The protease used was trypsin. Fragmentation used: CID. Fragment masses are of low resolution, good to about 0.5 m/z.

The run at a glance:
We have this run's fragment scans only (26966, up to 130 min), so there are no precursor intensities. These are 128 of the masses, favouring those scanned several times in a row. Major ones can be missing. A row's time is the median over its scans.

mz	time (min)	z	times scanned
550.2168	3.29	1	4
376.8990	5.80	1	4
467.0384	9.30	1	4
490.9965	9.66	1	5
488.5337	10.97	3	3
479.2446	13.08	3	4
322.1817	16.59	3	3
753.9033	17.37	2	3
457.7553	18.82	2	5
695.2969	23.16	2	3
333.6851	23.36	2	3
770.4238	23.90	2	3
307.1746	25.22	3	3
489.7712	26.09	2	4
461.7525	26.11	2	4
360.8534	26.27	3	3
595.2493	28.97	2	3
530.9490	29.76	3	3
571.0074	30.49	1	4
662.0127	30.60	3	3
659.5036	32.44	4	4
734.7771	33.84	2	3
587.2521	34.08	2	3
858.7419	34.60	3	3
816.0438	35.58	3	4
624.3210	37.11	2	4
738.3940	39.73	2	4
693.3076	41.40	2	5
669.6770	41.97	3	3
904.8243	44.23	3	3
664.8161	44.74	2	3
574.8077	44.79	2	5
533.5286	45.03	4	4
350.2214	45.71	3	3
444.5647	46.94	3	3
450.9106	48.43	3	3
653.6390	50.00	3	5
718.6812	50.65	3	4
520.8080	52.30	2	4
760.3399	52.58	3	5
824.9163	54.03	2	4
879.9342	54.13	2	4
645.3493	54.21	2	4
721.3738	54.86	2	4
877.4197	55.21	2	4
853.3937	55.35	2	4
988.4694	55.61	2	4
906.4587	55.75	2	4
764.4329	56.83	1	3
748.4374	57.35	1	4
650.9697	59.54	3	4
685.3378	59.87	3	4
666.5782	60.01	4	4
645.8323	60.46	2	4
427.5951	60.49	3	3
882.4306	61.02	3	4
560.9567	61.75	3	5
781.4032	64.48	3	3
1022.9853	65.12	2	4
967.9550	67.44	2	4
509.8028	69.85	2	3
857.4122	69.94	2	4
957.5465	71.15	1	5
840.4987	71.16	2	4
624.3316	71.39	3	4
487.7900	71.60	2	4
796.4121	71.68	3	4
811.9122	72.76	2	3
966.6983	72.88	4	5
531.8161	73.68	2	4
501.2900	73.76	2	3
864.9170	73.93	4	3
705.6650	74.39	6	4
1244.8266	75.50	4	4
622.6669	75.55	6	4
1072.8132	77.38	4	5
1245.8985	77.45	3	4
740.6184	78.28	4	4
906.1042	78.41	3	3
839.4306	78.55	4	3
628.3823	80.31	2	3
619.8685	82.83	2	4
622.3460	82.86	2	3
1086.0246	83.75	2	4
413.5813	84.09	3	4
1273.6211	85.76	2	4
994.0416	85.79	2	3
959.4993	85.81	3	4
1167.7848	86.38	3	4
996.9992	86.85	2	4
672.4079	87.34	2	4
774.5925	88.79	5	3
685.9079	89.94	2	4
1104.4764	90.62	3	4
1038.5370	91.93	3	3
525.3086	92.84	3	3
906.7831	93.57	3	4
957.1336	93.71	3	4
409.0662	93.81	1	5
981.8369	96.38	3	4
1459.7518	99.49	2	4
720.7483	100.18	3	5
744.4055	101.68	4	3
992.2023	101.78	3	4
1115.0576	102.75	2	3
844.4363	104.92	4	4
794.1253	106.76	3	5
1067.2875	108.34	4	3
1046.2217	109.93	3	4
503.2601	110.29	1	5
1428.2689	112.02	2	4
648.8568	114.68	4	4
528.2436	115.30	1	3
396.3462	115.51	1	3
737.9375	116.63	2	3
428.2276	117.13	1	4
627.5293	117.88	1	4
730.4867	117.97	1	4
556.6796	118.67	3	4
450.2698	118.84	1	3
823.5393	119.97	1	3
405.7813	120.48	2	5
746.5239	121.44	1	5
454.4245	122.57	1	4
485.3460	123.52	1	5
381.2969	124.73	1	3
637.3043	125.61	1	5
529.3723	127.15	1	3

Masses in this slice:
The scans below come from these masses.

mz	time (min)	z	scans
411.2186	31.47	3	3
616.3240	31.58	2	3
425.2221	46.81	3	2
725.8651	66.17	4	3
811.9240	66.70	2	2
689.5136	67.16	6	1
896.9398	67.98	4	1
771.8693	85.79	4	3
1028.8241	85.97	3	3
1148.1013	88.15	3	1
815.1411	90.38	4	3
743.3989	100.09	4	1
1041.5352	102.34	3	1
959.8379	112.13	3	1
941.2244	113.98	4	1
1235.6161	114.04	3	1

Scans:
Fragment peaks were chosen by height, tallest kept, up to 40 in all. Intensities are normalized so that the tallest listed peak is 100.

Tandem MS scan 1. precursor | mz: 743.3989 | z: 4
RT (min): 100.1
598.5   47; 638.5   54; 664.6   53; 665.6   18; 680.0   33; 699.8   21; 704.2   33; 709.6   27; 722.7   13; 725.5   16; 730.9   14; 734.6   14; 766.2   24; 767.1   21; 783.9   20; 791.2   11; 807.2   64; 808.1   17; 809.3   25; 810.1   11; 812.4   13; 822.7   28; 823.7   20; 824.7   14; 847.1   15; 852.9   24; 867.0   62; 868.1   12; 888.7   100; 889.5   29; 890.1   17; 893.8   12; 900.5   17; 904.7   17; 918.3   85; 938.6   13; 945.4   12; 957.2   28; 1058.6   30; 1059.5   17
Assignment: SANC(+57.02)LKAEAIHYIGDLVQRTEVELLK
Match confidence: 0.99
Assignments: b11++ (598.5) | y16+++ (638.5) | y11++ (664.6) | b12++ (680.0) | y14++ (807.2) | b15++ (822.7) | b23+++ (867.0) | y15++ (888.7) | b9 (945.4) | y16++ (957.2) | b10 (1058.6) | b10 M+1 (1059.5)

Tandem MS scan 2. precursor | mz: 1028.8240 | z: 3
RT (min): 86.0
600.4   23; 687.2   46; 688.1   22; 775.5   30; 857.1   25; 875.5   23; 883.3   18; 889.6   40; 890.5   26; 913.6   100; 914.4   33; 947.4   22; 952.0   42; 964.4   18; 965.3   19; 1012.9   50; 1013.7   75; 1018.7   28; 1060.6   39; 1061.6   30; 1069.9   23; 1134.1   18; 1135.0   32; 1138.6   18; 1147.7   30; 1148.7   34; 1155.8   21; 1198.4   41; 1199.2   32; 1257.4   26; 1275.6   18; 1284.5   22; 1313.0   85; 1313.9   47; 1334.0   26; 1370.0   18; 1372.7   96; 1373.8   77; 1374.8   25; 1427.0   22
Assignment: TMDIGGDKELPYMNFPKEENPFLGWR
Match confidence: 0.99
Assignments: y6 (775.5) | b15++ (857.1) | y22+++ (875.5) | y14++ (883.3) | y7 (889.6) | y7 M+1 (890.5) | y23+++ (913.6) | b9 (947.4) | y15++ (964.4) | y16++ (1012.9) | y8 (1018.7) | b10 (1060.6) | b10 M+1 (1061.6) | y17++ (1069.9) | y18++ (1134.1) | y9 (1147.7) | b20++ (1155.8) | y19++ (1198.4) | y21++ (1284.5) | y22++ (1313.0) | y11 (1372.7) | y11 M+1 (1373.8) | y24++ (1427.0)

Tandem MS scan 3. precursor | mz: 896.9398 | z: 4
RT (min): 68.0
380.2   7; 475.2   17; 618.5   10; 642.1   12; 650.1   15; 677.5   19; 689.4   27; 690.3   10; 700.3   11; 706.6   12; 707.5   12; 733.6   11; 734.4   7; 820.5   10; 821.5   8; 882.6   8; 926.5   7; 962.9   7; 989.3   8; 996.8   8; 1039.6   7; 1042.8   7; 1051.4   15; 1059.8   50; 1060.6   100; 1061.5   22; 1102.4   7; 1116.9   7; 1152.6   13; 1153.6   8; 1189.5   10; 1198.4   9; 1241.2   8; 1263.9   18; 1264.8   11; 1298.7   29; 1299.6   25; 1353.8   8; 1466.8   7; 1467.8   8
Assignment: LDRWEPELNEAIPNDERDTTMPAAMATTLRK
Match confidence: 0.90
Assignments: y5 (618.5) | b10++ (642.1) | b11++ (677.5) | y6 (689.4) | y6 M+1 (690.3) | b5 (700.3) | y7 (820.5) | b7 (926.5) | y10 (1059.8) | y20++ (1116.9) | b20-H2O++ or b20-NH3++ (1189.5) | b20++ (1198.4) | b21++ (1263.9) | b11 (1353.8) | b12 (1466.8)

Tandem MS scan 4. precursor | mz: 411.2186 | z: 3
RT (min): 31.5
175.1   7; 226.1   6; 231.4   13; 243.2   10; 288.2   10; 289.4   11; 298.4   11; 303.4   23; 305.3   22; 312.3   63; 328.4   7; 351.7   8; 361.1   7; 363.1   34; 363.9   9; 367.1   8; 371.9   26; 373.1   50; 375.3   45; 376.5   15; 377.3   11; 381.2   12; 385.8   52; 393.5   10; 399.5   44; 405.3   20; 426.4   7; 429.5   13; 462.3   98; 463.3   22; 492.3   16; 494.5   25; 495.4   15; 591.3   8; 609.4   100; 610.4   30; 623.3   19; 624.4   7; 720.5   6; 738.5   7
Assignment: DKHLEFSSLR
Match confidence: 0.99
Assignments: y1 (175.1) | b2-H2O (226.1) | y2 (288.2) | b5-H2O++ (303.4) | y5++ (305.3) | b5++ (312.3) | y9+++ (373.1) | y3 (375.3) | y3 M+1 (376.5) | b3 (381.2) | b6++ (385.8) | precursor-H2O+++ (405.3) | y7++ (426.4) | b7++ (429.5) | y4 (462.3) | y4 M+1 (463.3) | y5 (609.4) | y5 M+1 (610.4) | b5 (623.3) | b5 M+1 (624.4) | y6-H2O (720.5) | y6 (738.5)

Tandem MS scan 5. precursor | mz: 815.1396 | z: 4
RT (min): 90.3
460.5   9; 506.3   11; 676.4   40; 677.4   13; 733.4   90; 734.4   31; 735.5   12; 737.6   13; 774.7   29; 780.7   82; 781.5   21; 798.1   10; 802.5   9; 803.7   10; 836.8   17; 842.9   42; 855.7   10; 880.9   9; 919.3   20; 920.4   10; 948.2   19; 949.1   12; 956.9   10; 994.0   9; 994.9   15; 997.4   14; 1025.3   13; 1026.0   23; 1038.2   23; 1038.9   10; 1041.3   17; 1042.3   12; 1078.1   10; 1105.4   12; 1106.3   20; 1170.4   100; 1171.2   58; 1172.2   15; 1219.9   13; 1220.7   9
Assignment: LASVDQFRDSMDNSKTVWEEVSGGLDIMK
Match confidence: 0.99
Assignments: y9++ (460.5) | y4 (506.3) | y6 (676.4) | y6 M+1 (677.4) | y7 (733.4) | y7 M+1 (734.4) | b19+++ (737.6) | b20+++ (780.7) | y8-H2O (802.5) | b17++ (948.2) | y27+++ (1025.3) | b18++ (1041.3) | b20++ (1170.4) | b21++ (1219.9)

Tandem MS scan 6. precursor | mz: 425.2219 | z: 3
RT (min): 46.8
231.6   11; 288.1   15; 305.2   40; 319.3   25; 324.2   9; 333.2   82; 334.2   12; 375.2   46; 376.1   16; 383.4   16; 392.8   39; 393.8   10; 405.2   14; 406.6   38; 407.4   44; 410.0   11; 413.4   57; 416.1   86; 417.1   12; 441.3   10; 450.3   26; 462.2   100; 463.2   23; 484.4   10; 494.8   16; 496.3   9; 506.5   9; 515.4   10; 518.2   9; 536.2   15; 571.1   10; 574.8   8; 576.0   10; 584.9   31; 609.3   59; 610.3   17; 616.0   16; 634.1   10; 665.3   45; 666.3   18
Against scan 4, this peptide measures about 42.01 Da heavier. Shared peaks include that scan's y2, y3, y4, y5 and y5++. Moved by the same mass, divided by the ion's charge: that scan's b5 to 665.3, b5++ to 333.2, b6++ to 406.6, b7++ to 450.3.
Assignment: DK(+42.01)HLEFSSLR
Match confidence: 0.98
Assignments: y4++ (231.6) | y2 (288.1) | y5++ (305.2) | b5++ (333.2) | y3 (375.2) | y3 M+1 (376.1) | b3-H2O (405.2) | b6++ (406.6) | b7-H2O++ (441.3) | b7++ (450.3) | y4 (462.2) | y4 M+1 (463.2) | y8++ (494.8) | b4-H2O (518.2) | b4 (536.2) | y5 (609.3) | y5 M+1 (610.3) | b5 (665.3) | b5 M+1 (666.3)

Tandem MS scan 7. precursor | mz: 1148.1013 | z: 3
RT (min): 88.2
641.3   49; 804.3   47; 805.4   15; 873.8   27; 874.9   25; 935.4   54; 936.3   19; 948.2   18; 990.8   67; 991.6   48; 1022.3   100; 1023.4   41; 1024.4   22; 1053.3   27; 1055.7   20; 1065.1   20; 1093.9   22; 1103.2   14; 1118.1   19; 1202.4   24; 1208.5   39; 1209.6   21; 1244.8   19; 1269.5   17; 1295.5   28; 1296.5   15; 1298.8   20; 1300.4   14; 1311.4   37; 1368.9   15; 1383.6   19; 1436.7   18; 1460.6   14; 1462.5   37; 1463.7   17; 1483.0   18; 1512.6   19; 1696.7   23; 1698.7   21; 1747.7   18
Assignment: C(+57.02)AC(+57.02)QGK(+42.01)DPNTC(+57.02)GASFSFGC(+57.02)SWSM(+15.99)YFNGC(+57.02)K
Match confidence: 0.90
Assignments: y14++ (873.8) | y7 (935.4) | y7 M+1 (936.3) | y16++ (990.8) | y8 (1022.3) | y8 M+1 (1023.4) | b20++ (1118.1) | b21-NH3++ or b21-H2O++ (1202.4) | y9 (1208.5) | y9 M+1 (1209.6) | y10 (1295.5) | y10 M+1 (1296.5) | b13 (1462.5) | b13 M+1 (1463.7) | b25++ (1483.0) | y12 (1512.6) | b15 (1696.7)

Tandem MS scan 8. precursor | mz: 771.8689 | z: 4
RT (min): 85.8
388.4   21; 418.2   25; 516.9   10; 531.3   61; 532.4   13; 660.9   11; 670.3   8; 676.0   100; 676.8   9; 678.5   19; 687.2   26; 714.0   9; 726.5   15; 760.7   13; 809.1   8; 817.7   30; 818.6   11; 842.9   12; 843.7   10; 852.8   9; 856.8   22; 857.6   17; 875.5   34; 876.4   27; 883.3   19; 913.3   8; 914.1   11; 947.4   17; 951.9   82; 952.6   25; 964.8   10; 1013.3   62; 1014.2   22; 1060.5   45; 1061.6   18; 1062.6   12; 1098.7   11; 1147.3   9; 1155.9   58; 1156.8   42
The same neutral mass as scan 2, at another charge and at about the same time. The peaks in common include scan 2's b9, b10, b20++, y14++, y16++, y22+++ and y23+++.
Assignment: TMDIGGDKELPYMNFPKEENPFLGWR
Match confidence: 0.99
Assignments: y6++ (388.4) | y3 (418.2) | y4 (531.3) | y4 M+1 (532.4) | b12++ (660.9) | y16+++ (676.0) | y5 (678.5) | b13++ (726.5) | y12++ (760.7) | y13-NH3++ (809.1) | y13++ (817.7) | b15++ or y21+++ (856.8) | y22+++ (875.5) | y14++ (883.3) | y23+++ (913.3) | b9 (947.4) | y24+++ (951.9) | y16++ (1013.3) | b10 (1060.5) | b10 M+1 (1061.6) | b19++ (1098.7) | b20++ (1155.9)

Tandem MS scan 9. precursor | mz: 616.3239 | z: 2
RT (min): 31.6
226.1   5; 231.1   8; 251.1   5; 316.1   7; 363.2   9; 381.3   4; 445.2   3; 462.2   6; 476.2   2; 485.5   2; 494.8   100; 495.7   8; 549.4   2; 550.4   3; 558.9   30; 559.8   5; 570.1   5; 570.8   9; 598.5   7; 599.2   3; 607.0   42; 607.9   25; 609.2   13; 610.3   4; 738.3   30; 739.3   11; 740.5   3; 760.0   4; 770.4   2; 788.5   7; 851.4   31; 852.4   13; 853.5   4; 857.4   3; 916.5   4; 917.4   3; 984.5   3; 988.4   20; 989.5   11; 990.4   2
Same neutral mass as scan 4, in a different charge state and at about the same time. The peaks in common include scan 4's b3, y4, y5 and y6.
Assignment: DKHLEFSSLR
Match confidence: 0.99
Assignments: b2-H2O (226.1) | b3-H2O (363.2) | b3 (381.3) | y4-NH3 (445.2) | y4 (462.2) | b4-H2O (476.2) | y8++ (494.8) | y9++ (558.9) | precursor-H2O++ (607.0) | y5 (609.2) | y5 M+1 (610.3) | y6 (738.3) | y6 M+1 (739.3) | b6 (770.4) | y7 (851.4) | y7 M+1 (852.4) | b7 (857.4) | y8 (988.4) | y8 M+1 (989.5)

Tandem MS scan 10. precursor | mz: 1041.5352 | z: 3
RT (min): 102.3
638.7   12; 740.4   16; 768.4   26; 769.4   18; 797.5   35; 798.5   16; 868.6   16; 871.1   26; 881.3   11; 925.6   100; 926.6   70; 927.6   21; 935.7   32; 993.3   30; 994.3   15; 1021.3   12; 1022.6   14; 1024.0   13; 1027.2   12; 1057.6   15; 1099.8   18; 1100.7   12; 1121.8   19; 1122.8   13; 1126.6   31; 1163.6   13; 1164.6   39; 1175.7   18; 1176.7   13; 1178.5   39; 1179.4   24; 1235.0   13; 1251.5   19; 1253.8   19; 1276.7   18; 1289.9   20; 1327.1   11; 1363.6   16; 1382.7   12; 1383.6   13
Assignment: no reliable match

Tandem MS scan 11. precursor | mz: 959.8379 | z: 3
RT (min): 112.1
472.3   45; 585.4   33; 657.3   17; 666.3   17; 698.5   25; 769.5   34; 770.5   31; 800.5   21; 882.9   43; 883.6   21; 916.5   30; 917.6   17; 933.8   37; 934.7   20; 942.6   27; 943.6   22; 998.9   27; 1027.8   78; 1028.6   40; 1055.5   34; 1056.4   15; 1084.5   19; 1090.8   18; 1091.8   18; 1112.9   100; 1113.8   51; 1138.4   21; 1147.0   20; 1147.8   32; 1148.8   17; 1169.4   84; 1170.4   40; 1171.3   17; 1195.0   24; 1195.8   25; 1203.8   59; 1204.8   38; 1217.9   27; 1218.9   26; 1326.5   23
Assignment: SGSPLVIGLGMGENFIASDQLALLPVTR with a sodium ion in place of a proton (+21.982 Da) (unlocalised)
Match confidence: 0.40
Other candidates: none of these - 0.60
Assignments: y4 (472.3) | y5 (585.4) | y6 (698.5) | y7 (769.5) | y17++ (933.8) | y18++ or b20++ (998.9) | y19++ (1027.8) | y20++ (1084.5) | b22++ (1090.8) | y21++ (1112.9) | b23++ (1147.0) | y22++ (1169.4) | y11-NH3 (1195.8) | b24++ (1203.8)

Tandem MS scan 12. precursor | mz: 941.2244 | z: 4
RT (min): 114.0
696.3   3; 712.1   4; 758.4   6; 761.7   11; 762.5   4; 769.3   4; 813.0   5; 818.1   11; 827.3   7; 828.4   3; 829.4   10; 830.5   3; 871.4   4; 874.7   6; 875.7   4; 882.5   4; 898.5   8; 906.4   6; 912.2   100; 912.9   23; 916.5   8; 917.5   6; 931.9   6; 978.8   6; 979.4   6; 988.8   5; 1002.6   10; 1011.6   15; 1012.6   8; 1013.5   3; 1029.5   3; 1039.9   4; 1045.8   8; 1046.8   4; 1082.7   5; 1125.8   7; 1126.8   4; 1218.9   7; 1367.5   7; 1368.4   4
Assignment: AAIEEMLASLPAEWC(+57.02)NIDILVNNAGLALGMEPAHK
Match confidence: 0.99
Assignments: b7 (758.4) | y15++ (761.7) | y7 (769.3) | y16++ (818.1) | b8 (829.4) | b8 M+1 (830.5) | y17++ (874.7) | y8 (882.5) | b9-H2O (898.5) | y25+++ (912.2) | b9 (916.5) | b9 M+1 (917.5) | y18++ (931.9) | y19++ (988.8) | y28+++ (1002.6) | b10-H2O (1011.6) | b10-H2O M+1 (1012.6) | b10 (1029.5) | y20++ (1045.8) | y21++ (1125.8) | y25++ (1367.5)

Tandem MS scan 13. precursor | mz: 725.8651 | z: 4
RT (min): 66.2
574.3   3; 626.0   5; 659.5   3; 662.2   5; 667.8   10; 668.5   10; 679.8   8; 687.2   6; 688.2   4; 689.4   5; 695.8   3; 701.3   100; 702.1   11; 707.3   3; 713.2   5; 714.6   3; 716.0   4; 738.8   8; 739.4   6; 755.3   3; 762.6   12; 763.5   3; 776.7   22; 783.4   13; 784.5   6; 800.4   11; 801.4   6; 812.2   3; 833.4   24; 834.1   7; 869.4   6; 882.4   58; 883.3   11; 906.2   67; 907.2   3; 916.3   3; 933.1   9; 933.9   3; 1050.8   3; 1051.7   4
Assignment: NAAFK(+42.01)LLPEHDVAYDGNPLAQQHGPR
Match confidence: 0.85
Other candidates: none of these - 0.15
Assignments: y18+++ (668.5) | b6 (687.2) | y19+++ (701.3) | y14++ (762.6) | y21+++ (776.7) | b7-NH3 (783.4) | b7-NH3 M+1 (784.5) | b7 (800.4) | b7 M+1 (801.4) | y22+++ (833.4) | y23+++ (882.4) | y8 (906.2) | y8 M+1 (907.2) | y19++ (1050.8)

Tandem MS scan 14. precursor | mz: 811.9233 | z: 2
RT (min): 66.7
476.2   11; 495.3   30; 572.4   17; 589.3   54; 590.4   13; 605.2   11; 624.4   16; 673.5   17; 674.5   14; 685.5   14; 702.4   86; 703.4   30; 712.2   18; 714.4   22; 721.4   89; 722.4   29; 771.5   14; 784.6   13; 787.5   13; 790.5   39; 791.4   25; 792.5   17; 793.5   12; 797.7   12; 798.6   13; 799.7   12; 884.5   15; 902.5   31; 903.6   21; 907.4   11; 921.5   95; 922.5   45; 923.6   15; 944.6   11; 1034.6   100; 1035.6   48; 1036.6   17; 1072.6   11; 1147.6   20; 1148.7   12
Assignment: AEFQIIISPEYQGK
Match confidence: 0.99
Assignments: b4 (476.2) | y4 (495.3) | b5-NH3 (572.4) | b5 (589.3) | b5 M+1 (590.4) | y5 (624.4) | b6-NH3 (685.5) | b6 (702.4) | b6 M+1 (703.4) | y12++ (712.2) | y6 (721.4) | y6 M+1 (722.4) | b7-NH3 (798.6) | b8-H2O (884.5) | b8 (902.5) | b8 M+1 (903.6) | y8 (921.5) | y8 M+1 (922.5) | y9 (1034.6) | y9 M+1 (1035.6) | y10 (1147.6) | y10 M+1 (1148.7)

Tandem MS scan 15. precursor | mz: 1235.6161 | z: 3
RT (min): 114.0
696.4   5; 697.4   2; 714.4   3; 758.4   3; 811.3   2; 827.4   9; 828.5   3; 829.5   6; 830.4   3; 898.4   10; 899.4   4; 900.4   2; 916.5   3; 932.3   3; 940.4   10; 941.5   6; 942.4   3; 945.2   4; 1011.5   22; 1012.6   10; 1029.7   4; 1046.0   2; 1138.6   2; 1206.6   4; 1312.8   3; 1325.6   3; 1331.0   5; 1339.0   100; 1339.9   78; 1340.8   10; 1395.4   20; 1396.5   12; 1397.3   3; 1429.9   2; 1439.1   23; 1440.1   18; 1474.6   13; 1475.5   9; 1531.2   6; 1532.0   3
Compared with scan 12, the neutral mass is about 57.04 Da lighter. Recurring here: scan 12's b7, b8, b9, b10 and y18++. Moved by the same mass, divided by the ion's charge: scan 12's y25++ to 1339.0.
Assignment: AAIEEMLASLPAEWCNIDILVNNAGLALGMEPAHK
Match confidence: 0.60
Other candidates: none of these - 0.40
Assignments: b7 (758.4) | b8 (829.5) | b8 M+1 (830.4) | b9-H2O (898.4) | b9-H2O M+1 (899.4) | b9 (916.5) | y18++ (932.3) | b10-H2O (1011.5) | b10-H2O M+1 (1012.6) | b10 (1029.7) | y25++ (1339.0) | y26++ (1395.4) | y27-H2O++ (1429.9) | y27++ (1439.1) | y28++ (1474.6)

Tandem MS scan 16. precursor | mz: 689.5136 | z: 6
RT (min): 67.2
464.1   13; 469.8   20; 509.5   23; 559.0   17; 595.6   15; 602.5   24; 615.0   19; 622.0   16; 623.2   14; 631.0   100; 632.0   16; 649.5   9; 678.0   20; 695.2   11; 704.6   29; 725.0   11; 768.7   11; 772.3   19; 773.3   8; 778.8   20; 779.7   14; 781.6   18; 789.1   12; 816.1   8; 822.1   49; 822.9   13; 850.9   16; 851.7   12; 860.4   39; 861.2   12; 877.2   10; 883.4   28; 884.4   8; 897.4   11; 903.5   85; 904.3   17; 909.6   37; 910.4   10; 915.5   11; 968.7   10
Assignment: EFGGKPEDEQLHVLPLYKVSDVDEFGSVEAQEEKKR
Match confidence: 0.90
Assignments: y8++ (509.5) | y10++ (602.5) | y11++ (631.0) | y12++ (704.6) | b8 (860.4) | b8 M+1 (861.2) | b24+++ (909.6)

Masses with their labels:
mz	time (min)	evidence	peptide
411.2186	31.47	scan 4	DKHLEFSSLR
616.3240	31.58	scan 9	DKHLEFSSLR
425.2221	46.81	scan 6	DK(+42.01)HLEFSSLR
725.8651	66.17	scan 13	NAAFK(+42.01)LLPEHDVAYDGNPLAQQHGPR
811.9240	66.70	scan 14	AEFQIIISPEYQGK
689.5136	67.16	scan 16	EFGGKPEDEQLHVLPLYKVSDVDEFGSVEAQEEKKR
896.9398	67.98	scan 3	LDRWEPELNEAIPNDERDTTMPAAMATTLRK
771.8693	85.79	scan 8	TMDIGGDKELPYMNFPKEENPFLGWR
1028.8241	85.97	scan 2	TMDIGGDKELPYMNFPKEENPFLGWR
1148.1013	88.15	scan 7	C(+57.02)AC(+57.02)QGK(+42.01)DPNTC(+57.02)GASFSFGC(+57.02)SWSM(+15.99)YFNGC(+57.02)K
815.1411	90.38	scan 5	LASVDQFRDSMDNSKTVWEEVSGGLDIMK
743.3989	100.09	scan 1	SANC(+57.02)LKAEAIHYIGDLVQRTEVELLK
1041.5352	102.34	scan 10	no label
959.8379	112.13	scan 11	SGSPLVIGLGMGENFIASDQLALLPVTR + a sodium ion in place of a proton (+21.982 Da) (site open) (only a guess)
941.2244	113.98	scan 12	AAIEEMLASLPAEWC(+57.02)NIDILVNNAGLALGMEPAHK
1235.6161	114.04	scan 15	AAIEEMLASLPAEWCNIDILVNNAGLALGMEPAHK (uncertain)